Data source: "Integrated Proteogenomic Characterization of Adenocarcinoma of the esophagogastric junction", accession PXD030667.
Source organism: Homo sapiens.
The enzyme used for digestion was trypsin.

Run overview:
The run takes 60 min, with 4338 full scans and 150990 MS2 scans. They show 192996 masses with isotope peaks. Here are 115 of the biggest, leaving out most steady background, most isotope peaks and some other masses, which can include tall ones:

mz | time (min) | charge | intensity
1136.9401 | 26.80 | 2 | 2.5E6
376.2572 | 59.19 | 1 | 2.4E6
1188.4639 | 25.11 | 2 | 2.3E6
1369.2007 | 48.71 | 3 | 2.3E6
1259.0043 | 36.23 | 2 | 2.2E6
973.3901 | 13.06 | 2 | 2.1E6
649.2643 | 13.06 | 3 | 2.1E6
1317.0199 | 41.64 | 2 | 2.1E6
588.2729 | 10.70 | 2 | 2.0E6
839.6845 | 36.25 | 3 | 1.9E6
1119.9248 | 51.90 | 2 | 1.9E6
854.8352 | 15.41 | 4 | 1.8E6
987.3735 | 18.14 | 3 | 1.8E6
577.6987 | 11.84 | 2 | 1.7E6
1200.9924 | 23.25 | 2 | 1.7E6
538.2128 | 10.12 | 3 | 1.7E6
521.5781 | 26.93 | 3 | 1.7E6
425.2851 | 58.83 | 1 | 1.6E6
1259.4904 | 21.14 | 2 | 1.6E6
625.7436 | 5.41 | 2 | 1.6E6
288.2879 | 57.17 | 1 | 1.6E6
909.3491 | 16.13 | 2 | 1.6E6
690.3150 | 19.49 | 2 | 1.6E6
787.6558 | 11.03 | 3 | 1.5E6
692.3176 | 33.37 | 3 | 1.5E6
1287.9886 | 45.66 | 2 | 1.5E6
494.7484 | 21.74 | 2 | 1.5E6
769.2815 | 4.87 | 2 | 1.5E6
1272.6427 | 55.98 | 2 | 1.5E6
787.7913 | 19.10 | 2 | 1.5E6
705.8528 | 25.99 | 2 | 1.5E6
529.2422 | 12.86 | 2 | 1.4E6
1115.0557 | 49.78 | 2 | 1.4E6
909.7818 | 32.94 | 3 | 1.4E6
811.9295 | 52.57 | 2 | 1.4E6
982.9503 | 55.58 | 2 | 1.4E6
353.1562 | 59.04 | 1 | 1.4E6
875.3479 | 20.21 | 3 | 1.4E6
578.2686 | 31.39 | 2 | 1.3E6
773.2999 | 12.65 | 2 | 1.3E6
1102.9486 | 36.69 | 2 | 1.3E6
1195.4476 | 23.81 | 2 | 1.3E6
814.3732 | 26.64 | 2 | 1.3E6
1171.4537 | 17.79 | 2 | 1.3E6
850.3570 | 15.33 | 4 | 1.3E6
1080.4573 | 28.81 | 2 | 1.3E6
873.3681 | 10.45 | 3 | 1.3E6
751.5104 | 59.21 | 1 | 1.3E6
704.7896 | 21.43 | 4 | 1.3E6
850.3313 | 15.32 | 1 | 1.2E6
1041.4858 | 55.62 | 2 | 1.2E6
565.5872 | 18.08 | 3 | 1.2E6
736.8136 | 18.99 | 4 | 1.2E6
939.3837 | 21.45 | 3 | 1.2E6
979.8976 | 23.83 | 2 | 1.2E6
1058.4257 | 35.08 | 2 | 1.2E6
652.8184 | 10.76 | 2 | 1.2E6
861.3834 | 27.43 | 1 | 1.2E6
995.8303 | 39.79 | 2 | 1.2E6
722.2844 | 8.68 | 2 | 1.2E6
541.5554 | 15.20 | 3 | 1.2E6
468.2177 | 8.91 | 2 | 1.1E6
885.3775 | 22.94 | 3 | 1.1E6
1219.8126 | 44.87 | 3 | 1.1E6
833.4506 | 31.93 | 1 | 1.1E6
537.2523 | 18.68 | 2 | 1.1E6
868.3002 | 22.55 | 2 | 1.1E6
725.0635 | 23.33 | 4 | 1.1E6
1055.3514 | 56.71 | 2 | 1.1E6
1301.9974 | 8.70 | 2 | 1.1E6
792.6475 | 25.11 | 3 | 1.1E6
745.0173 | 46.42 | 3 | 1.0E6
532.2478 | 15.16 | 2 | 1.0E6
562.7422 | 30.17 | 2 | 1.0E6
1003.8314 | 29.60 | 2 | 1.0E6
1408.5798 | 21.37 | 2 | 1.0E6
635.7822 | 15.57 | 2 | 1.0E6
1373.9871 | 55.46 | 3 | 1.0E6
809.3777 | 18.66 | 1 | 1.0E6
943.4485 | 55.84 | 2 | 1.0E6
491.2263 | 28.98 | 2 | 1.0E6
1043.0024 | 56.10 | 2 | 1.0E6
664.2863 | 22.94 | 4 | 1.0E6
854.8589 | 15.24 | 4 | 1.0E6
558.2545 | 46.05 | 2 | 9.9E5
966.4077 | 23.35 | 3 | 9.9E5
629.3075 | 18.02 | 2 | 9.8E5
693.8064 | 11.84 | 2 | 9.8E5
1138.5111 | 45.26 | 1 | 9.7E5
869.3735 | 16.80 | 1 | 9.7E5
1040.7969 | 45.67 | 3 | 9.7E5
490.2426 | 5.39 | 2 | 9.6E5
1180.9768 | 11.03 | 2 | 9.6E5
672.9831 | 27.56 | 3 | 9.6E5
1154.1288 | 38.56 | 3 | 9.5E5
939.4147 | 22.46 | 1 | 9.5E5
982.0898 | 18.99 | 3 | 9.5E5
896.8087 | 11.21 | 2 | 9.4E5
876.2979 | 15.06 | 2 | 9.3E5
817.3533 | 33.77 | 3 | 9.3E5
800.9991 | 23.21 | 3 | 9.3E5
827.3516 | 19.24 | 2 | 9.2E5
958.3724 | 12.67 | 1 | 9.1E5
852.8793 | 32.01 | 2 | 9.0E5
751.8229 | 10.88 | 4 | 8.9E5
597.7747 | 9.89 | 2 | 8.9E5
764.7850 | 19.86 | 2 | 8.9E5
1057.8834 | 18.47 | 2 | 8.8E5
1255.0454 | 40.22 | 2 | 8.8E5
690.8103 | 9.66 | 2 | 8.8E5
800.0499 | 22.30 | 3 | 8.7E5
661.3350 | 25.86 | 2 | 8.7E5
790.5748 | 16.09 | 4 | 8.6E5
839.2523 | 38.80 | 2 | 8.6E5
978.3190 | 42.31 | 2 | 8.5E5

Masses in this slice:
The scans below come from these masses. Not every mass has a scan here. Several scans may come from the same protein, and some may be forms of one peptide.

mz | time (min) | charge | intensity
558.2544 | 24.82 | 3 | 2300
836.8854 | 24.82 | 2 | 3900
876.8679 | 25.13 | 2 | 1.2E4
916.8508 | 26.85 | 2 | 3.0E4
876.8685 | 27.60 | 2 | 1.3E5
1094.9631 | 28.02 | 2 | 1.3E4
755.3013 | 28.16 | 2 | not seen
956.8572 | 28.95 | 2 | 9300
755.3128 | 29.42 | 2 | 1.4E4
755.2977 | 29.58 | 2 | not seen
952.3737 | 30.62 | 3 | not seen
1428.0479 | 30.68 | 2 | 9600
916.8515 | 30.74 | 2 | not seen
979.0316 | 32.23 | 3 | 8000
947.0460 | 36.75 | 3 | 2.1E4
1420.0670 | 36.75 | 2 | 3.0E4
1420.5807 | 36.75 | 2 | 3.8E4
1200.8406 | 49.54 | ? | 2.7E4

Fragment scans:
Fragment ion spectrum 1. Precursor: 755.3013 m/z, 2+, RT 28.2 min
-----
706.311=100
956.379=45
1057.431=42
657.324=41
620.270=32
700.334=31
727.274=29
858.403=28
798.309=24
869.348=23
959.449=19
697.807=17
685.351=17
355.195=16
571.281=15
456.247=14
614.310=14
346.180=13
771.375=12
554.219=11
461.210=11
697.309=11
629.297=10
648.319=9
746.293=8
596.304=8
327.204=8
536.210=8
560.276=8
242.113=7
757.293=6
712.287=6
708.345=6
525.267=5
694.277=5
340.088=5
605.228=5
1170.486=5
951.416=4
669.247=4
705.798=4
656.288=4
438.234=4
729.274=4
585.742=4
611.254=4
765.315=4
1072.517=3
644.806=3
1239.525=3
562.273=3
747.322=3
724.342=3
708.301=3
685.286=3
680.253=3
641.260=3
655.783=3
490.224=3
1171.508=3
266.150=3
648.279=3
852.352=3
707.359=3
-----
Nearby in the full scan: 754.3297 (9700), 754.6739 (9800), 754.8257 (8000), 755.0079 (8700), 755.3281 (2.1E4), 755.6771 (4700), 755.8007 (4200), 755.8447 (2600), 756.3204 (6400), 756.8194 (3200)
Annotation: {"y3 +GNR": 346.180, "y4 +D": 461.210, "y5 +V": 560.276, "y6 +S[+79.9663]": 727.274, "y7 +A": 798.309, "y8 +A": 869.348, "y9 +S": 956.379, "y10 +T": 1057.431, "y12²⁺ +S[+79.9663]L": 669.247, "b3 +TAS[+79.9663]": 340.088, "b5 +LT": 554.219, "b6 +S": 641.260, "b7 +A": 712.287, "y6-H3PO4": 629.297, "y7-H3PO4": 700.334, "y8-H3PO4": 771.375, "y9-H3PO4": 858.403, "y10-H3PO4": 959.449, "y12-H3PO4": 1239.525, "y12-H3PO4²⁺": 620.270, "y13-H3PO4²⁺": 655.783, "b3-H3PO4": 242.113, "b4-H3PO4": 355.195, "b5-H3PO4": 456.247, "b5-H2O": 536.210, "b7-H3PO4": 614.310, "b7-H2O": 694.277, "b8-H3PO4": 685.351, "b8-H2O": 765.315, "b9-H3PO4": 852.352, "b10-H3PO4": 951.416, "prec-H3PO4²⁺": 706.311, "prec-H2O²⁺": 746.293, "y13-H3PO4²⁺ M+1": 656.288}
Possible identities:
1) TAS[+79.9663]LTSAAS[+79.9663]VDGNR (0.95)
Source protein: Protein NDRG2 (NDRG2, Q9UN36)

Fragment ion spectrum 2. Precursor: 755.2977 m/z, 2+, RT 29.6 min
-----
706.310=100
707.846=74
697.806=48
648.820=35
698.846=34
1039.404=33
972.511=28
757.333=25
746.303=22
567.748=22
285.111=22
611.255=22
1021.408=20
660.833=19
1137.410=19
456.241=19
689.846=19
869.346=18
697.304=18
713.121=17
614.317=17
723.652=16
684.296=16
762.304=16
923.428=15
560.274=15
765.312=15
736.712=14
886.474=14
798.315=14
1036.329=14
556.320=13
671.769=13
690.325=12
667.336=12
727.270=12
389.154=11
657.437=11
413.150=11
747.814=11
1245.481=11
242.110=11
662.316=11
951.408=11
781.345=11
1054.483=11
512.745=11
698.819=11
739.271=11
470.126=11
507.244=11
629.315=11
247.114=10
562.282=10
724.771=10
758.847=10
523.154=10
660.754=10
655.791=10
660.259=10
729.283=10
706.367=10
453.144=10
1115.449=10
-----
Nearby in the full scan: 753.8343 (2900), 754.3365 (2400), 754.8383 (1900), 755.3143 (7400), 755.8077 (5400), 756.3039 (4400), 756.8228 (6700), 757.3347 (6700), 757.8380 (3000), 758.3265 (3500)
Same precursor as scan 1. A modification may sit on another residue here, which would move the fragments between the two sites. Shared peaks include scan 1's y5, y6, y7 and y8.
Annotation: {"y5": 560.274, "y6 +S[+79.9663]": 727.270, "y7 +A": 798.315, "y8 +A": 869.346, "y9 +S[+79.9663]": 1036.329, "y10 +T": 1137.410, "y10-H3PO4": 1039.404, "y12-H2O²⁺": 660.259, "y12-NH3²⁺": 660.754, "y13-H3PO4²⁺": 655.791, "b3-H2O": 242.110, "b5-H2O": 456.241, "b7-H3PO4": 614.317, "b8-H2O": 765.312, "b10-H3PO4": 951.408, "prec-H3PO4²⁺": 706.310, "prec-H2O²⁺": 746.303}
Possible identities:
1) TASLTS[+79.9663]AAS[+79.9663]VDGNR (0.70)
2) TASLT[+79.9663]SAAS[+79.9663]VDGNR (0.20)
Source protein: Protein NDRG2 (NDRG2, Q9UN36)

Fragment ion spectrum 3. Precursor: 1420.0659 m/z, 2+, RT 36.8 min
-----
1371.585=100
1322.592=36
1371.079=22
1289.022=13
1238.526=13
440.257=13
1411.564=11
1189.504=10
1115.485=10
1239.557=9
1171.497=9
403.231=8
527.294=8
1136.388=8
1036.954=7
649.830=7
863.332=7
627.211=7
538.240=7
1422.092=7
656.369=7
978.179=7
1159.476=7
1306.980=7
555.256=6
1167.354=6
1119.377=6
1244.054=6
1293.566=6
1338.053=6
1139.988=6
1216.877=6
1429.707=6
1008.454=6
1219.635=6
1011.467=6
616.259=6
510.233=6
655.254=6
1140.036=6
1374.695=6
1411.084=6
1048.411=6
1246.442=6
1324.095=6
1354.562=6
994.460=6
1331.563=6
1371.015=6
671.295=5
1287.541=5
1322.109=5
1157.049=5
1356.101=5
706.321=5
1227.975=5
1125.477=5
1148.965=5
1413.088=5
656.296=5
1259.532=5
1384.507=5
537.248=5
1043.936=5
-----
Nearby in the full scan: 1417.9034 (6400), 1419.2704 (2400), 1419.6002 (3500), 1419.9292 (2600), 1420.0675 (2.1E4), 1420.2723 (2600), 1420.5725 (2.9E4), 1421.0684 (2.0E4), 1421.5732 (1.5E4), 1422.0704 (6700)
Annotation: {"y7": 863.332, "y11": 1171.497, "b4": 538.240, "b9": 1136.388, "b24²⁺": 1287.541, "b4-H3PO4": 440.257, "b5-H3PO4": 527.294, "b9-NH3": 1119.377, "b10-H3PO4": 1125.477, "b20-H3PO4²⁺": 1008.454, "b20-H2O²⁺": 1048.411, "b24-H3PO4²⁺": 1238.526, "prec-H3PO4²⁺": 1371.079, "prec-H2O²⁺": 1411.084, "prec-NH3²⁺": 1411.564}
Possible identities:
1) S[+79.9663]RTLSQS[+79.9663]SESGTLSSGPPGHTMEVSC[+57.0215] (0.25)
2) S[+79.9663]RTLSQSS[+79.9663]ESGTLSSGPPGHTMEVSC[+57.0215] (0.20)
3) S[+79.9663]RTLSQSSES[+79.9663]GTLSSGPPGHTMEVSC[+57.0215] (0.10)
4) S[+79.9663]RTLSQSSESGTLS[+79.9663]SGPPGHTMEVSC[+57.0215] (0.10)
5) other (0.35)
Source protein: Protein NDRG2 (NDRG2, Q9UN36), if the peptide is right

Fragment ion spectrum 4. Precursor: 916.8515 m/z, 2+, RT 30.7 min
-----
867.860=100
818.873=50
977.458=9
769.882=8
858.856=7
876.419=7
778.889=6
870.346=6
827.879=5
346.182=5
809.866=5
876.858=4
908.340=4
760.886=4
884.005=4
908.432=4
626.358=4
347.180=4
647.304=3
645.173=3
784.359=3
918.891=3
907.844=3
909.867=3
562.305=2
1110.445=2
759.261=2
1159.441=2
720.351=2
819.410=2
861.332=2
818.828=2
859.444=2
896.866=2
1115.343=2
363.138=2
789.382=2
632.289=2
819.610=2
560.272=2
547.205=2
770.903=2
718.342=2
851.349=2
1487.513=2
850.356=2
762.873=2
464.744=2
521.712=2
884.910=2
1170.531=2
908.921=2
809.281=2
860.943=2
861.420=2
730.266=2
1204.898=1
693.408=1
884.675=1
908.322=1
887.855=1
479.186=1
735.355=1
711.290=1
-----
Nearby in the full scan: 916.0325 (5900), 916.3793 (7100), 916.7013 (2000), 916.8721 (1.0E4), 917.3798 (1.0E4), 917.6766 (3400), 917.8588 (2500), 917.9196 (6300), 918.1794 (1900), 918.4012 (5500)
Annotation: {"y3 +GNR": 346.182, "y5 +VD": 560.272, "y6 +S": 647.304, "y7 +A": 718.342, "y8 +A": 789.382, "y9 +S": 876.419, "y10 +T": 977.458, "b9": 1115.343, "b13": 1487.513, "y15-H3PO4²⁺": 784.359, "b5-H3PO4": 645.173, "prec-H3PO4²⁺": 867.860, "prec-H2O²⁺": 907.844, "prec-NH3²⁺": 908.340}
Possible identities:
1) S[+79.9663]RT[+79.9663]AS[+79.9663]LTSAASVDGNR (0.95)
Source protein: Protein NDRG2 (NDRG2, Q9UN36)

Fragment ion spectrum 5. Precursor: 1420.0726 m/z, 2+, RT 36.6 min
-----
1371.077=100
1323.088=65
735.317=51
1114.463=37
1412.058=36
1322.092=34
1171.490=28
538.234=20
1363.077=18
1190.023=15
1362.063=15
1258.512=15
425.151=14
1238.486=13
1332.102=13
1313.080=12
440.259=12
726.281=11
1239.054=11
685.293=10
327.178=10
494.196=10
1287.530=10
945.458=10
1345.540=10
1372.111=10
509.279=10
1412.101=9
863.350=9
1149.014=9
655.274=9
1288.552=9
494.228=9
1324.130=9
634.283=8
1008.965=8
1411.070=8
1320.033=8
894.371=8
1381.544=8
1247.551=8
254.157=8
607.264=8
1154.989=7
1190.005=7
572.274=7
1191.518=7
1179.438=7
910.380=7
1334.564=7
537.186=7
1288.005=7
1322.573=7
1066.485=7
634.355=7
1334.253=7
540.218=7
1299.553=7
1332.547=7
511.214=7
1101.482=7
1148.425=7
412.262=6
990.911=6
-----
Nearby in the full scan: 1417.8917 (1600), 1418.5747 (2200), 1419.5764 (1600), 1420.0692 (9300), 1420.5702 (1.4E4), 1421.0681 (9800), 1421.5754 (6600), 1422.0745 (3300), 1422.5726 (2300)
Annotation: {"y4": 494.196, "y6 +TM": 726.281, "y7 +H": 863.350, "y10 +PPG": 1114.463, "y11 +G": 1171.490, "y12 +S": 1258.512, "y13 +S": 1345.540, "b3 +S[+79.9663]RT": 425.151, "b4 +L": 538.234, "b24²⁺": 1287.530, "b3-H3PO4": 327.178, "b4-H3PO4": 440.259, "b5-H3PO4": 607.264, "b6-H3PO4": 735.317, "prec-H3PO4²⁺": 1371.077, "prec-H2O²⁺": 1411.070}
Possible identities:
1) S[+79.9663]RTLS[+79.9663]QSSESGTLSSGPPGHTMEVSC[+57.0215] (0.65)
2) S[+79.9663]RTLSQSS[+79.9663]ESGTLSSGPPGHTMEVSC[+57.0215] (0.05)
3) S[+79.9663]RTLSQSSES[+79.9663]GTLSSGPPGHTMEVSC[+57.0215] (0.05)
4) other (0.25)
Source protein: Protein NDRG2 (NDRG2, Q9UN36), if the peptide is right

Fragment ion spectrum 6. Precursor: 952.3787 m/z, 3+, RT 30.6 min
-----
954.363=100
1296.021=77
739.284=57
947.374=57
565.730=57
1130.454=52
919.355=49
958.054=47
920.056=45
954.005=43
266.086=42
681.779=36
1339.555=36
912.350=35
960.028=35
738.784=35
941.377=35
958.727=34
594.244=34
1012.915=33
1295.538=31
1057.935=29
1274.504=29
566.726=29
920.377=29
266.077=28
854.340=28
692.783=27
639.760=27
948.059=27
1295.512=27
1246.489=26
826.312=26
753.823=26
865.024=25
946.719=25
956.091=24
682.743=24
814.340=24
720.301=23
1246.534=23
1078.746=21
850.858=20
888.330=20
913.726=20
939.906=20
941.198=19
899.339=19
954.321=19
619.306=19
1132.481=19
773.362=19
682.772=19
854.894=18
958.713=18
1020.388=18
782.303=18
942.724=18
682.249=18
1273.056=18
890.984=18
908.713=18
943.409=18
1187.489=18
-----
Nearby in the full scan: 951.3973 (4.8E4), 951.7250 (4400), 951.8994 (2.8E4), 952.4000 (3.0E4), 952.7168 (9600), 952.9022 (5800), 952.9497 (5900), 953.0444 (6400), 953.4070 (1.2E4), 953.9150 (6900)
Annotation: -
Possible identities: no reliable match

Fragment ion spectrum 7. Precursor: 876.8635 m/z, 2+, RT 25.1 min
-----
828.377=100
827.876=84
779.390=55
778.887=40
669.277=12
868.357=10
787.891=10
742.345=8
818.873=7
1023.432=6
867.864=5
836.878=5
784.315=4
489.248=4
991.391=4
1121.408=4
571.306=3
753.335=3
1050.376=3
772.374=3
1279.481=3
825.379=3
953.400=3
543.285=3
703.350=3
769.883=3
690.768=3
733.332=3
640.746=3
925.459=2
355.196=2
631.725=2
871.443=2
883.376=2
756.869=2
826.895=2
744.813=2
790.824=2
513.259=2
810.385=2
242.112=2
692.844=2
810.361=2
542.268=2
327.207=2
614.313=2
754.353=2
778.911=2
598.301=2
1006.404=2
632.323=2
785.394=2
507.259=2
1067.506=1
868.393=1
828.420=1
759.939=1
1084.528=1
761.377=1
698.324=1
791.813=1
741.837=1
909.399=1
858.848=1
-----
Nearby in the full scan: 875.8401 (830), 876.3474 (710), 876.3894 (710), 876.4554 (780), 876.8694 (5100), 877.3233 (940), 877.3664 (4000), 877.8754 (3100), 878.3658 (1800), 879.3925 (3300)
Annotation: {"y5": 669.277, "y6 +D": 784.315, "y7 +V": 883.376, "y8 +S[+79.9663]": 1050.376, "y9 +A": 1121.408, "y11 +SA": 1279.481, "y12²⁺ +T": 690.768, "y14²⁺ +SL": 790.824, "b7": 632.323, "b8 +A": 703.350, "y5-H3PO4": 571.306, "y7-H3PO4": 785.394, "y9-H3PO4": 1023.432, "y11-NH3²⁺": 631.725, "y13-H3PO4²⁺": 698.324, "y14-H3PO4²⁺": 741.837, "b3-H2O": 242.112, "b4-H2O": 355.196, "b7-H2O": 614.313, "b9-H3PO4": 772.374, "b10-H3PO4": 871.443, "prec-H3PO4²⁺": 827.876, "prec-H2O²⁺": 867.864, "prec-NH3²⁺": 868.357, "prec-H3PO4²⁺ M+1": 828.377}
Possible identities:
1) TASLTSAAS[+79.9663]VDGNRS[+79.9663]R (0.99)
Source protein: Protein NDRG2 (NDRG2, Q9UN36)

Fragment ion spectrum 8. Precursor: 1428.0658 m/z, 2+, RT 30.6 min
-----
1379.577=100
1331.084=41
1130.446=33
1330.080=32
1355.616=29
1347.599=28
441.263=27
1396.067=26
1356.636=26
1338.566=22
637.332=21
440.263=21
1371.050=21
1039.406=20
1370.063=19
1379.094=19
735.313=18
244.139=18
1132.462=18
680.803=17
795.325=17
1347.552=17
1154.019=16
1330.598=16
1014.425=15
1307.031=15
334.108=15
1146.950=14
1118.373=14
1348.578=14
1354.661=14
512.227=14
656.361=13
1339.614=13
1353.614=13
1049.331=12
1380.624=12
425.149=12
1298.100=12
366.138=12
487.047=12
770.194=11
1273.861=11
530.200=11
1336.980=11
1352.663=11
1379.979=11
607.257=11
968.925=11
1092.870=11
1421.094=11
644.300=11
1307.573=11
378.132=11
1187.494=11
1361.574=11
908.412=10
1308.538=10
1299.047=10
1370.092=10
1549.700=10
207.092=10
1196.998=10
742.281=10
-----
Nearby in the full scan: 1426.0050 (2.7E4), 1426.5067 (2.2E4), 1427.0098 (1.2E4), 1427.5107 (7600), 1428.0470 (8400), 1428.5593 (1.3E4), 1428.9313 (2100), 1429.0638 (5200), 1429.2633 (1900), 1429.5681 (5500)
Annotation: {"y6": 742.281, "y10": 1130.446, "y11 +G": 1187.494, "b3 +S[+79.9663]RT": 425.149, "b4-H3PO4": 440.263, "b5-H3PO4": 607.257, "b6-H3PO4": 735.313, "b9-H2O": 1118.373, "b23-H3PO4²⁺": 1196.998, "prec-H3PO4²⁺": 1379.094, "prec-CH4SO²⁺": 1396.067}
Possible identities:
1) S[+79.9663]RTLS[+79.9663]QSSESGTLSSGPPGHTM[+15.9949]EVSC[+57.0215] (0.55)
2) S[+79.9663]RTLSQSSESGTLS[+79.9663]SGPPGHTM[+15.9949]EVSC[+57.0215] (0.05)
3) S[+79.9663]RTLSQSSESGTLSS[+79.9663]GPPGHTM[+15.9949]EVSC[+57.0215] (0.05)
4) other (0.35)
Source protein: Protein NDRG2 (NDRG2, Q9UN36), if the peptide is right

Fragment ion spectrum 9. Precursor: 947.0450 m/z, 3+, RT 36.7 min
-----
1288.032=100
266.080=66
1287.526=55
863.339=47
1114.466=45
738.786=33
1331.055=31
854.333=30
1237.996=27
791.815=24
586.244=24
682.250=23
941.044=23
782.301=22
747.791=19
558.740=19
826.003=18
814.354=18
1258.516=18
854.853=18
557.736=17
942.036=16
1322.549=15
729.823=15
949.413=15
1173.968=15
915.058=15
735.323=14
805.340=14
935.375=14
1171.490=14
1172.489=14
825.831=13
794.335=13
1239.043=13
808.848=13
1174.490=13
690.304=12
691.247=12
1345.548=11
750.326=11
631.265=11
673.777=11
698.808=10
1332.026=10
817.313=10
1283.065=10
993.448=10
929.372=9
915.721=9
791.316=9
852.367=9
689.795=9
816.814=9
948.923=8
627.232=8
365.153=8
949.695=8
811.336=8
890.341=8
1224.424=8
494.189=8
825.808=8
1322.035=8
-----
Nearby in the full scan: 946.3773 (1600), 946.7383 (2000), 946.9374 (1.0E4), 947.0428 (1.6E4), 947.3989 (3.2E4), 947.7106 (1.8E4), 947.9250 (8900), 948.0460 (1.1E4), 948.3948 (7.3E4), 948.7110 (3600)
Annotation: {"y2 +SC[+57.0215]": 266.080, "y3 +V": 365.153, "y4 +E": 494.189, "y7 +HTM": 863.339, "y10 +PPG": 1114.466, "y10²⁺": 557.736, "y11 +G": 1171.490, "y11²⁺": 586.244, "y12 +S": 1258.516, "y13 +S": 1345.548, "y14²⁺ +L": 729.823, "y16²⁺ +GT": 808.848, "y17²⁺ +S": 852.367, "b12²⁺": 691.247, "b13²⁺ +L": 747.791, "b14²⁺ +S": 791.316, "b23²⁺": 1237.996, "b24²⁺ +V": 1287.526, "b25²⁺ +S": 1331.055, "b6-H3PO4": 735.323, "b12-H2O²⁺": 682.250, "b13-H3PO4²⁺": 698.808, "b13-H2O²⁺": 738.786, "b14-H2O²⁺": 782.301, "b15-H2O²⁺": 825.831, "b16-H3PO4²⁺": 814.354, "b16-H2O²⁺": 854.333, "b25-H2O²⁺": 1322.035, "b25-NH3²⁺": 1322.549, "prec-H2O³⁺": 941.044, "y11 M+1": 1172.489, "b24²⁺ M+1": 1288.032}
Possible identities:
1) S[+79.9663]RTLS[+79.9663]QSSESGTLSSGPPGHTMEVSC[+57.0215] (0.25)
2) S[+79.9663]RT[+79.9663]LSQSSESGTLSSGPPGHTMEVSC[+57.0215] (0.10)
3) SRT[+79.9663]LS[+79.9663]QSSESGTLSSGPPGHTMEVSC[+57.0215] (0.10)
4) S[+79.9663]RTLSQS[+79.9663]SESGTLSSGPPGHTMEVSC[+57.0215] (0.05)
5) other (0.50)
Source protein: Protein NDRG2 (NDRG2, Q9UN36), if the peptide is right

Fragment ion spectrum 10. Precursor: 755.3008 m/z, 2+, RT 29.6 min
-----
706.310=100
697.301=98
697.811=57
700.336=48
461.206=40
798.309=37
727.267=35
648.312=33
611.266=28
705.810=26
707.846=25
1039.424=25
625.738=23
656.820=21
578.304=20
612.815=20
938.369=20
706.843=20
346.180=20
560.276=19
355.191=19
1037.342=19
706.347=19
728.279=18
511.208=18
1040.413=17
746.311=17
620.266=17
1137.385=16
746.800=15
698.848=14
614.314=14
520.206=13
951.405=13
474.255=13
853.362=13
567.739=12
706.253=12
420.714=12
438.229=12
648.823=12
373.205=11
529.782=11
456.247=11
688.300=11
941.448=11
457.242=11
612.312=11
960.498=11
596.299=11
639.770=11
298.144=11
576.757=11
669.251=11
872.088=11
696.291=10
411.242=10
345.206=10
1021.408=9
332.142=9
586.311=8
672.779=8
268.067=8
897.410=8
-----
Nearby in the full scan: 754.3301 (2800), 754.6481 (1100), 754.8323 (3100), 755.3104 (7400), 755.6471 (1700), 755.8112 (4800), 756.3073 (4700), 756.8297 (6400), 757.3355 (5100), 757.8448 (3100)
The same precursor as scan 1. A modification may sit on another residue here, which would move the fragments between the two sites. The peaks in common include that scan's y3, y4, y5, y6, y7 and y12²⁺.
Annotation: {"y3 +GNR": 346.180, "y4 +D": 461.206, "y5 +V": 560.276, "y6 +S[+79.9663]": 727.267, "y7 +A": 798.309, "y10 +TS[+79.9663]A": 1137.385, "y11²⁺ +L": 625.738, "y12²⁺ +S": 669.251, "b4": 373.205, "b5 +T": 474.255, "y7-H3PO4": 700.336, "y9-H3PO4": 938.369, "y10-H3PO4": 1039.424, "y10-H3PO4²⁺": 520.206, "y11-H3PO4²⁺": 576.757, "y12-H3PO4²⁺": 620.266, "b4-H2O": 355.191, "b5-H2O": 456.247, "b7-H3PO4": 614.314, "b10-H3PO4": 951.405, "prec-H3PO4²⁺": 706.310}
Possible identities:
1) TASLTS[+79.9663]AAS[+79.9663]VDGNR (0.85)
2) TASLT[+79.9663]SAAS[+79.9663]VDGNR (0.15)
Source protein: Protein NDRG2 (NDRG2, Q9UN36)

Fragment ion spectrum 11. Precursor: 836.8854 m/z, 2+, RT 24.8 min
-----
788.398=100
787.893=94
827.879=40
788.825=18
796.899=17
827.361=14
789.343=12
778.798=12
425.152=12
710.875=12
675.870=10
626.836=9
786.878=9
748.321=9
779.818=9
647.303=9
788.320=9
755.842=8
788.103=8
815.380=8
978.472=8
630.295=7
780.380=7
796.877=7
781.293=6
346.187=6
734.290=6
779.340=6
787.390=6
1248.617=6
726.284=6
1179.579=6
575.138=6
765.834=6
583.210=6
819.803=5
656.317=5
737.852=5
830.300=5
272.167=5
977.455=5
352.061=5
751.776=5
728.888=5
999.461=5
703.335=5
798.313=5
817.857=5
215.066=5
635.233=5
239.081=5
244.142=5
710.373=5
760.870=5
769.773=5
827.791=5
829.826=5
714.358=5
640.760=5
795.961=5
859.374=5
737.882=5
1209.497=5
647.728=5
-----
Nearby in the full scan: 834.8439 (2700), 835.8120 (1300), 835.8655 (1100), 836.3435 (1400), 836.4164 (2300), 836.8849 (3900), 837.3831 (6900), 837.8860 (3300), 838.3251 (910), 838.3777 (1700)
Compared with scan 4, this peptide measures about 159.93 Da lighter. Recurring here: scan 4's y3, y6 and y10.
Annotation: {"y3 +GNR": 346.187, "y6 +SVD": 647.303, "y10": 977.455, "y13 +ASL": 1248.617, "b3 +S[+79.9663]RT": 425.152, "b5 +AS": 583.210, "y6-NH3": 630.295, "y9-NH3": 859.374, "b7-H2O": 779.340, "prec-H3PO4²⁺": 787.893, "prec-H2O²⁺": 827.879, "prec-H3PO4²⁺ M+1": 788.398}
Possible identities:
1) S[+79.9663]RTASLTSAASVDGNR (0.60)
2) SRT[+79.9663]ASLTSAASVDGNR (0.25)
3) other (0.15)
Source protein: Protein NDRG2 (NDRG2, Q9UN36)

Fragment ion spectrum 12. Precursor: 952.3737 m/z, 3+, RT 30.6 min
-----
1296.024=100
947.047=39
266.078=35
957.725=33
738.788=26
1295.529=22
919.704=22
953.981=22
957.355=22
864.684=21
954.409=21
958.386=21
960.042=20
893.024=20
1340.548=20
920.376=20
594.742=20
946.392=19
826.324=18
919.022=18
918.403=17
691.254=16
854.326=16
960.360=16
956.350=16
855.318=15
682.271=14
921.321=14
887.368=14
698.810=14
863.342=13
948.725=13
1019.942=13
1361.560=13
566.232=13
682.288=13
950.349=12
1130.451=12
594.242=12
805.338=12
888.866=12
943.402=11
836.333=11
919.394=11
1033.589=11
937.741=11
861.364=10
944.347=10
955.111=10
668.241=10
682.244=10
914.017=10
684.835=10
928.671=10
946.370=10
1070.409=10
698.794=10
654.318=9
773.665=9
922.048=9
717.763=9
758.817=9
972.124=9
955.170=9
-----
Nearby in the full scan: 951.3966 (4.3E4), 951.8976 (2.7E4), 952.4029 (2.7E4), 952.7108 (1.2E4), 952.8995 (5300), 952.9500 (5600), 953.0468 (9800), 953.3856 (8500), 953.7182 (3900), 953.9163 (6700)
Annotation: -
Possible identities: unidentified

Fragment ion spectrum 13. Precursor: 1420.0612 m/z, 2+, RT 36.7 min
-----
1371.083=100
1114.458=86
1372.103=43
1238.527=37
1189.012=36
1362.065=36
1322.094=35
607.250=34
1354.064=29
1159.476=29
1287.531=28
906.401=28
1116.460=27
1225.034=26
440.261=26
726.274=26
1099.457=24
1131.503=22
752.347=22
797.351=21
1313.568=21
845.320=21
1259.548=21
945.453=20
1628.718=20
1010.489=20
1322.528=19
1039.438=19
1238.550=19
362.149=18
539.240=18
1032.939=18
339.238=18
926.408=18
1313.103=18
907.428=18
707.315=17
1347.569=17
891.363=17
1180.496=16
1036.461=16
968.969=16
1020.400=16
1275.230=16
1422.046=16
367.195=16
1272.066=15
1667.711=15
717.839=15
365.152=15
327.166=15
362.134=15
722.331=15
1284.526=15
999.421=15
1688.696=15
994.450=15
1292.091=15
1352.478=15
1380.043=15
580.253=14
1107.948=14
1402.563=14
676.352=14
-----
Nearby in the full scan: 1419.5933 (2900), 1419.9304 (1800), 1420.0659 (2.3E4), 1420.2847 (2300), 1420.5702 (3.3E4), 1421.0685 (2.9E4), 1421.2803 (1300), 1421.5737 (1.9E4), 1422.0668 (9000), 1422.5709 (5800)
Annotation: {"y6": 726.274, "y10": 1114.458, "b21²⁺": 1107.948, "b24²⁺ +MEV": 1287.531, "y7-H2O": 845.320, "b4-H3PO4": 440.261, "b5-H3PO4": 607.250, "b23-H3PO4²⁺": 1189.012, "b24-H3PO4²⁺": 1238.527, "b25-NH3²⁺": 1322.528, "prec-H3PO4²⁺": 1371.083, "internal TME": 362.134}
Possible identities:
1) S[+79.9663]RTLS[+79.9663]QSSESGTLSSGPPGHTMEVSC[+57.0215] (0.55)
2) S[+79.9663]RTLSQSSESGTLS[+79.9663]SGPPGHTMEVSC[+57.0215] (0.05)
3) other (0.40)
Source protein: Protein NDRG2 (NDRG2, Q9UN36), if the peptide is right

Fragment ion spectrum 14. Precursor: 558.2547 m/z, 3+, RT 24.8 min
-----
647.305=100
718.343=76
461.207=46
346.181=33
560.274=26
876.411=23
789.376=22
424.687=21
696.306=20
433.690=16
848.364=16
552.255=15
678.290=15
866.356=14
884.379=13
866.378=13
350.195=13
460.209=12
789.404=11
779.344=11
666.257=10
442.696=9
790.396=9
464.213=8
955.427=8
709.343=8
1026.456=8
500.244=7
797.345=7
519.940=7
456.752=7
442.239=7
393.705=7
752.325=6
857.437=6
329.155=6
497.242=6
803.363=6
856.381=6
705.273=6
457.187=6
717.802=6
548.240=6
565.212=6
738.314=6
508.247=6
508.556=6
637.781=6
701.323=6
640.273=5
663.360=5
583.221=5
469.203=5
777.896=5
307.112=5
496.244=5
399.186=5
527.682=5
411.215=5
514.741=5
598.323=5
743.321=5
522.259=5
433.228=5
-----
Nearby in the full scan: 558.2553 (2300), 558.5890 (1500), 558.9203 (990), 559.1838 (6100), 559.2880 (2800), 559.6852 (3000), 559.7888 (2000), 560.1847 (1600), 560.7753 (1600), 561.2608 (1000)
Against scan 4, this peptide measures about 159.95 Da lighter. Shared peaks include scan 4's y3, y5, y6, y7, y8 and y9.
Annotation: {"y3 +GNR": 346.181, "y4 +D": 461.207, "y5 +V": 560.274, "y6 +S": 647.305, "y7 +A": 718.343, "y8 +A": 789.376, "y9 +S": 876.411, "b5": 583.221, "b6 +L": 696.306, "b7 +T": 797.345, "b8 +S": 884.379, "b8²⁺": 442.696, "b9 +A": 955.427, "b10 +A": 1026.456, "y3-NH3": 329.155, "y7-NH3": 701.323, "b5-H2O": 565.212, "b6-H3PO4": 598.323, "b6-H2O": 678.290, "b7-H2O": 779.344, "b7-H3PO4²⁺": 350.195, "b8-H2O": 866.378, "b8-H3PO4²⁺": 393.705, "b8-H2O²⁺": 433.690, "b9-H3PO4": 857.437, "b9-H2O²⁺": 469.203, "b11-H2O²⁺": 548.240, "a8": 856.381, "prec-H2O³⁺": 552.255}
Possible identities:
1) SRT[+79.9663]ASLTSAASVDGNR (0.70)
2) S[+79.9663]RTASLTSAASVDGNR (0.15)
3) SRTAS[+79.9663]LTSAASVDGNR (0.10)
Source protein: Protein NDRG2 (NDRG2, Q9UN36)

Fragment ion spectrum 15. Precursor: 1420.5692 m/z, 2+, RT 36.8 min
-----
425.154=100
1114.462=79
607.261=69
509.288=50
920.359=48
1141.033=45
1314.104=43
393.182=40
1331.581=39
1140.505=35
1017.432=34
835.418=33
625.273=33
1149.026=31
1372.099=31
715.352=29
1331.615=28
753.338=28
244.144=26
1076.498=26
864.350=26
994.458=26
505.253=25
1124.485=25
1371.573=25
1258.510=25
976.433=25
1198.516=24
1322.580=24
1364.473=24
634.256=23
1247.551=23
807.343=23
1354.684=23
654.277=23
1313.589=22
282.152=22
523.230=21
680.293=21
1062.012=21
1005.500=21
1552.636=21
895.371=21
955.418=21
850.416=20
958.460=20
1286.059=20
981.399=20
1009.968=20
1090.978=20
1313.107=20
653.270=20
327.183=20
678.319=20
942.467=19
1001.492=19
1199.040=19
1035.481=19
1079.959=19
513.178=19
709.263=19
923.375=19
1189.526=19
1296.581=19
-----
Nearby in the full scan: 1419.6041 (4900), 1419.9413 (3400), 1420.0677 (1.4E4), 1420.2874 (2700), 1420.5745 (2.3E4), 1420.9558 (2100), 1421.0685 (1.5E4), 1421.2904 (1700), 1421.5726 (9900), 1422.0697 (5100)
Annotation: {"y8": 920.359, "y9 +P": 1017.432, "y10 +P": 1114.462, "y12 +SG": 1258.510, "b3 +S[+79.9663]RT": 425.154, "b5 +LS": 625.273, "b6 +Q": 753.338, "b3-H3PO4": 327.183, "b5-H2O": 607.261, "b9-H3PO4": 958.460, "b22-H3PO4²⁺": 1124.485, "internal PGHTME": 653.270, "internal PGHTME M+1": 654.277}
Possible identities:
1) S[+79.9663]RTLSQSSESGTLS[+79.9663]SGPPGHTMEVSC[+57.0215] selected as M+1 (0.15)
2) S[+79.9663]RTLSQSSESGT[+79.9663]LSSGPPGHTMEVSC[+57.0215] selected as M+1 (0.05)
3) S[+79.9663]RTLSQSSES[+79.9663]GTLSSGPPGHTMEVSC[+57.0215] selected as M+1 (0.05)
4) other (0.75)
Source protein: Protein NDRG2 (NDRG2, Q9UN36), if the peptide is right

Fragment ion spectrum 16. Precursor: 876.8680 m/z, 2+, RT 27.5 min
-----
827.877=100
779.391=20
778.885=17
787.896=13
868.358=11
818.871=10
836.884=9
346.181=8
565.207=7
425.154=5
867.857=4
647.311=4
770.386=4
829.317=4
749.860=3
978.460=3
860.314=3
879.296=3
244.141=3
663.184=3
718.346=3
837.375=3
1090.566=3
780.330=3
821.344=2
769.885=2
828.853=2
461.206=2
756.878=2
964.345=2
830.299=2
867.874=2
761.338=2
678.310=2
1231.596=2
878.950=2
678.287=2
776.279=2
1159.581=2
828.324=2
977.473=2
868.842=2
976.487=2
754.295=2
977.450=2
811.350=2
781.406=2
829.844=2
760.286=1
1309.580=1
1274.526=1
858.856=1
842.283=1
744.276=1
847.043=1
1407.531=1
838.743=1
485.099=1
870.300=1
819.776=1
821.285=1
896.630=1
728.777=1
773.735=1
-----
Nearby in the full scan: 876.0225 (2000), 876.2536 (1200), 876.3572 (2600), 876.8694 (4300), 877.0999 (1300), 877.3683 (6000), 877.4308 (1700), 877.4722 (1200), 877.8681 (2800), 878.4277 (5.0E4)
Against scan 4, the neutral mass is about 79.97 Da lighter. Shared peaks include scan 4's y3, y6, y7 and y10. Moved by the same mass: that scan's b13 to 1407.531.
Annotation: {"y3 +GNR": 346.181, "y4 +D": 461.206, "y6 +SV": 647.311, "y7 +A": 718.346, "y10 +TSA": 977.473, "y11 +L": 1090.566, "b2 +SR": 244.141, "b3 +T[+79.9663]": 425.154, "b5 +AS[+79.9663]": 663.184, "b6 +L": 776.279, "b8 +TS": 964.345, "b13": 1407.531, "y12-H3PO4": 1159.581, "b5-H3PO4": 565.207, "b6-H3PO4": 678.287, "b12-H2O": 1274.526, "b13-H3PO4": 1309.580, "prec-H3PO4²⁺": 827.877, "prec-H2O²⁺": 867.857, "prec-NH3²⁺": 868.358}
Possible identities:
1) SRT[+79.9663]AS[+79.9663]LTSAASVDGNR (0.60)
2) S[+79.9663]RTAS[+79.9663]LTSAASVDGNR (0.35)
Source protein: Protein NDRG2 (NDRG2, Q9UN36)

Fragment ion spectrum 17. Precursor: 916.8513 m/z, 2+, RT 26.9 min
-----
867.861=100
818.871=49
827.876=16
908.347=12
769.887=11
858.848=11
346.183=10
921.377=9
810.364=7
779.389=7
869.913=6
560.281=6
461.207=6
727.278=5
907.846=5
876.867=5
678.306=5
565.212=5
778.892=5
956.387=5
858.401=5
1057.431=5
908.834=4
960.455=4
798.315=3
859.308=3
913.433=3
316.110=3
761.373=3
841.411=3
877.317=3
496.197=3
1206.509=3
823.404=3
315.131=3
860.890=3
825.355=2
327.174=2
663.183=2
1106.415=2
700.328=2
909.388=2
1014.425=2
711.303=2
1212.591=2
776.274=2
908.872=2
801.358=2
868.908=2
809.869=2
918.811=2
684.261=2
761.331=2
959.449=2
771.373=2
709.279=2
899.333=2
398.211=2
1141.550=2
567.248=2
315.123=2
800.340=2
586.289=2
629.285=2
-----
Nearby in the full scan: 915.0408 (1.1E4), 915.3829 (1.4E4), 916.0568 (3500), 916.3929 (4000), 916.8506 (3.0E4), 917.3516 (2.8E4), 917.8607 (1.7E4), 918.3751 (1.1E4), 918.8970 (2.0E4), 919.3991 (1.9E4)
Annotation: {"y3 +GNR": 346.183, "y4 +D": 461.207, "y5 +V": 560.281, "y6 +S[+79.9663]": 727.278, "y7 +A": 798.315, "y9 +SA": 956.387, "y10 +T": 1057.431, "b4": 496.197, "b5 +S[+79.9663]": 663.183, "b6 +L": 776.274, "b7 +T": 877.317, "b10 +SAA": 1106.415, "y6-H2O": 709.279, "y7-H3PO4": 700.328, "y8-H3PO4": 771.373, "y9-H3PO4": 858.401, "y10-H3PO4": 959.449, "b3-H3PO4": 327.174, "b4-H3PO4": 398.211, "b5-H3PO4": 565.212, "b6-H3PO4": 678.306, "b7-H2O": 859.308, "prec-H3PO4²⁺": 867.861, "prec-H2O²⁺": 907.846, "prec-NH3²⁺": 908.347}
Possible identities:
1) S[+79.9663]RTAS[+79.9663]LTSAAS[+79.9663]VDGNR (0.20)
2) SRT[+79.9663]AS[+79.9663]LTSAAS[+79.9663]VDGNR (0.15)
3) other (0.65)
Source protein: Protein NDRG2 (NDRG2, Q9UN36), if the peptide is right

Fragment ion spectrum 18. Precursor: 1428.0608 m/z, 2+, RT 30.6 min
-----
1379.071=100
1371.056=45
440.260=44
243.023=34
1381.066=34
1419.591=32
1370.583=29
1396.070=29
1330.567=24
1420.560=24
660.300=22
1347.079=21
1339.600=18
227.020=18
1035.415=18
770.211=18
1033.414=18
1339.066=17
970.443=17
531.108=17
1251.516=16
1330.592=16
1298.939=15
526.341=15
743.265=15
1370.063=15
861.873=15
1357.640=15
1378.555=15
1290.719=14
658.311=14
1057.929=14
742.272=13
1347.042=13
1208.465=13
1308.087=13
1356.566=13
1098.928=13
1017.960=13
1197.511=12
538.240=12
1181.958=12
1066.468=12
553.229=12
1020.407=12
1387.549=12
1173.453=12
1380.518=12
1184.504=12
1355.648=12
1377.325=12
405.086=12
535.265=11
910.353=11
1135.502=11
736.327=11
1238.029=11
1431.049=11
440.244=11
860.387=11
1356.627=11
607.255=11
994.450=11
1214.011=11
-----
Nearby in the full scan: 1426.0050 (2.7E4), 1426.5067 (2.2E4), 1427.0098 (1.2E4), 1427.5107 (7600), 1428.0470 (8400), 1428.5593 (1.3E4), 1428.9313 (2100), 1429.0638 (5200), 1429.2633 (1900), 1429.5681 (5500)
Annotation: {"y6": 742.272, "y9 +PGH": 1033.414, "b4": 538.240, "b25²⁺": 1339.066, "y10-CH4SO": 1066.468, "b4-H3PO4": 440.260, "b5-H2O": 607.255, "b8-NH3": 910.353, "prec-H3PO4²⁺": 1379.071, "prec-CH4SO²⁺": 1396.070}
Possible identities:
1) S[+79.9663]RTLSQSSESGTLSS[+79.9663]GPPGHTM[+15.9949]EVSC[+57.0215] (0.15)
2) S[+79.9663]RTLSQSSESGTLS[+79.9663]SGPPGHTM[+15.9949]EVSC[+57.0215] (0.10)
3) S[+79.9663]RTLS[+79.9663]QSSESGTLSSGPPGHTM[+15.9949]EVSC[+57.0215] (0.10)
4) S[+79.9663]RTLSQSS[+79.9663]ESGTLSSGPPGHTM[+15.9949]EVSC[+57.0215] (0.05)
5) other (0.60)
Source protein: Protein NDRG2 (NDRG2, Q9UN36), if the peptide is right

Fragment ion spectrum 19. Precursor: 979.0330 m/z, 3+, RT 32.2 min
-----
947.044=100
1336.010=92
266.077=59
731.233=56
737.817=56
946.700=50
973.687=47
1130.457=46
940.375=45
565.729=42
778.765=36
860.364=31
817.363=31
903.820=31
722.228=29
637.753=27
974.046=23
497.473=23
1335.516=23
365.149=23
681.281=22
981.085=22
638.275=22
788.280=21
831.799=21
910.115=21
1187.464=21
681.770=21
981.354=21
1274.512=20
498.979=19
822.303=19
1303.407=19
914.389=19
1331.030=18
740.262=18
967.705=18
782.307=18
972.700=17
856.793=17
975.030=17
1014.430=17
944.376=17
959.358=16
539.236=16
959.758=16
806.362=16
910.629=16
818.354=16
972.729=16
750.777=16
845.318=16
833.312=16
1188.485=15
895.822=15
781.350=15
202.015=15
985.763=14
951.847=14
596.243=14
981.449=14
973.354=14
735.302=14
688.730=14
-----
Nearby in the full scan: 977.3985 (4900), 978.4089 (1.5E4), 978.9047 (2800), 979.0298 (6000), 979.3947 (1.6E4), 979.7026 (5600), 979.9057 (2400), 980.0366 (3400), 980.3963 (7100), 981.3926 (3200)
Annotation: {"y2 +SC[+57.0215]": 266.077, "y3 +V": 365.149, "y10": 1130.457, "y10²⁺": 565.729, "y11 +G": 1187.464, "y12 +S": 1274.512, "y12²⁺": 637.753, "y13²⁺ +S": 681.281, "y14²⁺ +L": 737.817, "y17²⁺ +SGT": 860.364, "b6": 833.312, "b10": 1303.407, "b12²⁺ +GT": 731.233, "b17²⁺": 951.847, "b24²⁺": 1335.516, "b12-H2O²⁺": 722.228, "b13-H2O²⁺": 778.765, "b14-H3PO4²⁺": 782.307, "b14-H2O²⁺": 822.303, "prec-NH3³⁺": 973.354, "prec-NH3³⁺ M+1": 973.687}
Possible identities:
1) S[+79.9663]RTLS[+79.9663]QS[+79.9663]SESGTLSSGPPGHTM[+15.9949]EVSC[+57.0215] (0.15)
2) S[+79.9663]RTLS[+79.9663]QSS[+79.9663]ESGTLSSGPPGHTM[+15.9949]EVSC[+57.0215] (0.15)
3) SRTLS[+79.9663]QS[+79.9663]S[+79.9663]ESGTLSSGPPGHTM[+15.9949]EVSC[+57.0215] (0.10)
4) S[+79.9663]RTLSQS[+79.9663]S[+79.9663]ESGTLSSGPPGHTM[+15.9949]EVSC[+57.0215] (0.10)
5) other (0.50)
Source protein: Protein NDRG2 (NDRG2, Q9UN36), if the peptide is right

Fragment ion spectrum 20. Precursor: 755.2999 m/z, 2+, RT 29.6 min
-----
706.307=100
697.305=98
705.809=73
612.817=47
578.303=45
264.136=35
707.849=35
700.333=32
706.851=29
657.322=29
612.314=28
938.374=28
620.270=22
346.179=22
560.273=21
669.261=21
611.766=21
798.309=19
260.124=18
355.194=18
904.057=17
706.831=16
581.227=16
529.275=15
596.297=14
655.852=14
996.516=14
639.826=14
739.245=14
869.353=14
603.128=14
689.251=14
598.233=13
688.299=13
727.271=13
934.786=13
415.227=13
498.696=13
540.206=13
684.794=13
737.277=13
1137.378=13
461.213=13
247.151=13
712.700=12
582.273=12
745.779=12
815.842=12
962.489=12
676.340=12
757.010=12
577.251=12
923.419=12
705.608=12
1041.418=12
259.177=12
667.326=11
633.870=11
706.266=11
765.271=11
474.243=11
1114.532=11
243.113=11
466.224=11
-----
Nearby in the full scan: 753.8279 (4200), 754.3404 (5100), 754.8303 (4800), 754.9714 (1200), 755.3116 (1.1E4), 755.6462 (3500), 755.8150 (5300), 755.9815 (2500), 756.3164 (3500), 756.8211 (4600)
Same precursor as scan 10 and at about the same time. The peaks in common include scan 10's y3, y4, y5, y6, y7, y10 and y12²⁺.
Annotation: {"y3 +GNR": 346.179, "y4 +D": 461.213, "y5 +V": 560.273, "y6 +S[+79.9663]": 727.271, "y7 +A": 798.309, "y8 +A": 869.353, "y10 +TS[+79.9663]": 1137.378, "y12²⁺ +SL": 669.261, "b3 +TAS": 260.124, "y7-H3PO4": 700.333, "y9-H3PO4": 938.374, "y12-H3PO4²⁺": 620.270, "b4-H2O": 355.194, "prec-H3PO4²⁺": 706.307}
Possible identities:
1) TASLTS[+79.9663]AAS[+79.9663]VDGNR (0.85)
2) TASLT[+79.9663]SAAS[+79.9663]VDGNR (0.15)
Source protein: Protein NDRG2 (NDRG2, Q9UN36)

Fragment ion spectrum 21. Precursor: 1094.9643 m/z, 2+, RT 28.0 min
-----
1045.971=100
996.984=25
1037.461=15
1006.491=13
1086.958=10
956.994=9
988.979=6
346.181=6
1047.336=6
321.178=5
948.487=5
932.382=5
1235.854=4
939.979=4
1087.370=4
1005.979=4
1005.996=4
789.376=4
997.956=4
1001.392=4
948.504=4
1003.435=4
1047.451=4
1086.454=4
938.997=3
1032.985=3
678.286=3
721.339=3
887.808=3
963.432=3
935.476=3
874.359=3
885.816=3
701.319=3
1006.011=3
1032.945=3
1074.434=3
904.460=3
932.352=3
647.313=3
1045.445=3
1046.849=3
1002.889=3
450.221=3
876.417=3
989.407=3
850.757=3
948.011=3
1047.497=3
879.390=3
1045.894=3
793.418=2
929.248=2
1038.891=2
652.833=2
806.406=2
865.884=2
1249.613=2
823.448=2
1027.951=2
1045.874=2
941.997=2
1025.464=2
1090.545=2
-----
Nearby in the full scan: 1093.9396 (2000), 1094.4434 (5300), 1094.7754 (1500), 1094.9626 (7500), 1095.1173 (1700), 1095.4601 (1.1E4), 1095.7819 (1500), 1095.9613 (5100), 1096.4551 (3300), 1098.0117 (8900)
Annotation: {"y3 +GNR": 346.181, "y6 +SVD": 647.313, "y8 +AA": 789.376, "y9 +S": 876.417, "y11 +LT": 1090.545, "b7": 932.382, "y7-NH3": 701.319, "b8-H3PO4": 1001.392, "prec-H3PO4²⁺": 1045.971, "prec-NH3²⁺": 1086.454}
Possible identities:
1) LS[+79.9663]RS[+79.9663]RTAS[+79.9663]LTSAASVDGNR (0.40)
2) LS[+79.9663]RSRT[+79.9663]AS[+79.9663]LTSAASVDGNR (0.15)
3) LSRS[+79.9663]RT[+79.9663]AS[+79.9663]LTSAASVDGNR (0.15)
4) LS[+79.9663]RS[+79.9663]RT[+79.9663]ASLTSAASVDGNR (0.05)
5) other (0.25)
Source protein: Protein NDRG2 (NDRG2, Q9UN36), if the peptide is right

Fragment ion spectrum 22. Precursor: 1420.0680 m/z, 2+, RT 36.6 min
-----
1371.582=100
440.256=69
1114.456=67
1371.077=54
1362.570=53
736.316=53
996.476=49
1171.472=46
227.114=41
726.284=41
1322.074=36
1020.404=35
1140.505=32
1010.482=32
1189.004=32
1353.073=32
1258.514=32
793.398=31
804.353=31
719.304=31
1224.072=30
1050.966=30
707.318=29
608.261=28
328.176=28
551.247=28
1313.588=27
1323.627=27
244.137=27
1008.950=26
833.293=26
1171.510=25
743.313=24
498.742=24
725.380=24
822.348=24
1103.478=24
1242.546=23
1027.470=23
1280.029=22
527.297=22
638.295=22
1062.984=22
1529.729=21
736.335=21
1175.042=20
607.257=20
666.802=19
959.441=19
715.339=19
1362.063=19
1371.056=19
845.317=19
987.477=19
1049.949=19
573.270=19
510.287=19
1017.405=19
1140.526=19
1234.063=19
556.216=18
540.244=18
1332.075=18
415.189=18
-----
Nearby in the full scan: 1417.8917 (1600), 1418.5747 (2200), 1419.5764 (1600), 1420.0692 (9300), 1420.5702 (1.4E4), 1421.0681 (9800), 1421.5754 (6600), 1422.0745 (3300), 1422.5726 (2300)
Annotation: {"y6": 726.284, "y9 +PGH": 1017.405, "y10 +P": 1114.456, "y11 +G": 1171.472, "y12 +S": 1258.514, "b6": 833.293, "y7-H2O": 845.317, "b4-H3PO4": 440.256, "b5-H3PO4": 607.257, "b7-H3PO4": 822.348, "b23-H3PO4²⁺": 1189.004, "prec-H3PO4²⁺": 1371.077, "prec-H3PO4²⁺ M+1": 1371.582}
Possible identities:
1) S[+79.9663]RTLS[+79.9663]QSSESGTLSSGPPGHTMEVSC[+57.0215] (0.40)
2) S[+79.9663]RTLSQS[+79.9663]SESGTLSSGPPGHTMEVSC[+57.0215] (0.15)
3) S[+79.9663]RTLSQSSESGTLS[+79.9663]SGPPGHTMEVSC[+57.0215] (0.05)
4) S[+79.9663]RTLSQSSESGT[+79.9663]LSSGPPGHTMEVSC[+57.0215] (0.05)
5) other (0.35)
Source protein: Protein NDRG2 (NDRG2, Q9UN36), if the peptide is right

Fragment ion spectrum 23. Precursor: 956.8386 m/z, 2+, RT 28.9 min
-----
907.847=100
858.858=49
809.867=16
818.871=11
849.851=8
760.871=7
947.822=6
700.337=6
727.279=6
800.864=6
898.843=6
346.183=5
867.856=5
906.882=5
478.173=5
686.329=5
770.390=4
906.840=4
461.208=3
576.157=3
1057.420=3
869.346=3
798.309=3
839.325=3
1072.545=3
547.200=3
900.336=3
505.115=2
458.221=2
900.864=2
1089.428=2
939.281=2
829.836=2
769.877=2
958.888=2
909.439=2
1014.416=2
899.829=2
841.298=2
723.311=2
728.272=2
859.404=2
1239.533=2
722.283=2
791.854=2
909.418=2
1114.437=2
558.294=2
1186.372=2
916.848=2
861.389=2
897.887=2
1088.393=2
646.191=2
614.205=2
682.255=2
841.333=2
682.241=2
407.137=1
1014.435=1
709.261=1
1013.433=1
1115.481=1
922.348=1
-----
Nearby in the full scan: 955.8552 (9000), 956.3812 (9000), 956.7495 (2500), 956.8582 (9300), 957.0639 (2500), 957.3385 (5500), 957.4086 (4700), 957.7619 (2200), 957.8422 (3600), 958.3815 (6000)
Compared with scan 4, the neutral mass is about 79.97 Da heavier. Recurring here: that scan's y3. Shifted by that mass: that scan's y6 to 727.279, y7 to 798.309, y8 to 869.346, y10 to 1057.420.
Annotation: {"y3 +GNR": 346.183, "y4 +D": 461.208, "y6 +S[+79.9663]V": 727.279, "y7 +A": 798.309, "y8 +A": 869.346, "y10 +TS": 1057.420, "b3 +S[+79.9663]RT[+79.9663]": 505.115, "b4 +A": 576.157, "b10": 1186.372, "y6-H2O": 709.261, "y7-H3PO4": 700.337, "y11-H3PO4": 1072.545, "y12-H3PO4": 1239.533, "b3-H3PO4": 407.137, "b4-H3PO4": 478.173, "b7-H2O": 939.281, "b10-H3PO4": 1088.393, "prec-H3PO4²⁺": 907.847, "prec-H2O²⁺": 947.822}
Possible identities:
1) S[+79.9663]RT[+79.9663]AS[+79.9663]LTSAAS[+79.9663]VDGNR (0.65)
2) other (0.35)
Source protein: Protein NDRG2 (NDRG2, Q9UN36), if the peptide is right

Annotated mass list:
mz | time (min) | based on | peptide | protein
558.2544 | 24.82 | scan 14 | SRT[+79.9663]ASLTSAASVDGNR (site uncertain) | NDRG2
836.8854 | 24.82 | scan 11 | S[+79.9663]RTASLTSAASVDGNR (site uncertain) | NDRG2
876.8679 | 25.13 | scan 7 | TASLTSAAS[+79.9663]VDGNRS[+79.9663]R | NDRG2
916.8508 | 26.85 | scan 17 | S[+79.9663]RTAS[+79.9663]LTSAAS[+79.9663]VDGNR (only a guess) | NDRG2, if the peptide is right
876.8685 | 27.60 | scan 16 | SRT[+79.9663]AS[+79.9663]LTSAASVDGNR (site uncertain) | NDRG2
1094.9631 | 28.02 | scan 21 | LS[+79.9663]RS[+79.9663]RTAS[+79.9663]LTSAASVDGNR (only a guess) | NDRG2, if the peptide is right
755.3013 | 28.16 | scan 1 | TAS[+79.9663]LTSAAS[+79.9663]VDGNR | NDRG2
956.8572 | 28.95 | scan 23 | S[+79.9663]RT[+79.9663]AS[+79.9663]LTSAAS[+79.9663]VDGNR (uncertain) | NDRG2, if the peptide is right
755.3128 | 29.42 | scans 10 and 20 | TASLTS[+79.9663]AAS[+79.9663]VDGNR (site uncertain) | NDRG2
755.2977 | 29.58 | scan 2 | TASLTS[+79.9663]AAS[+79.9663]VDGNR (site uncertain) | NDRG2
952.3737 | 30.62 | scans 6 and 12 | unknown | -
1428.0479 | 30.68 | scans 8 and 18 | S[+79.9663]RTLS[+79.9663]QSSESGTLSSGPPGHTM[+15.9949]EVSC[+57.0215] (uncertain) | NDRG2, if the peptide is right
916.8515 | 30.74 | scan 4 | S[+79.9663]RT[+79.9663]AS[+79.9663]LTSAASVDGNR | NDRG2
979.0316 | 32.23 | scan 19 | S[+79.9663]RTLS[+79.9663]QS[+79.9663]SESGTLSSGPPGHTM[+15.9949]EVSC[+57.0215] (only a guess) | NDRG2, if the peptide is right
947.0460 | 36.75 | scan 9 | S[+79.9663]RTLS[+79.9663]QSSESGTLSSGPPGHTMEVSC[+57.0215] (only a guess) | NDRG2, if the peptide is right
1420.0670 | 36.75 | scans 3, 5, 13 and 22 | S[+79.9663]RTLS[+79.9663]QSSESGTLSSGPPGHTMEVSC[+57.0215] (uncertain) | NDRG2, if the peptide is right
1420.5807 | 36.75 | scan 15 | S[+79.9663]RTLSQSSESGTLS[+79.9663]SGPPGHTMEVSC[+57.0215] selected as M+1 (only a guess) | NDRG2, if the peptide is right
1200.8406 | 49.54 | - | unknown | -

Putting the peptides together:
- Scans 1, 2, 4, 7, 10, 11, 14, 16 and 20: 3 peptides of Protein NDRG2 (NDRG2, Q9UN36). These scans cover residues 328-345 of its 371 residues. Scans 3, 5, 8, 9, 13, 15, 17, 18, 19, 21, 22 and 23 may belong here too.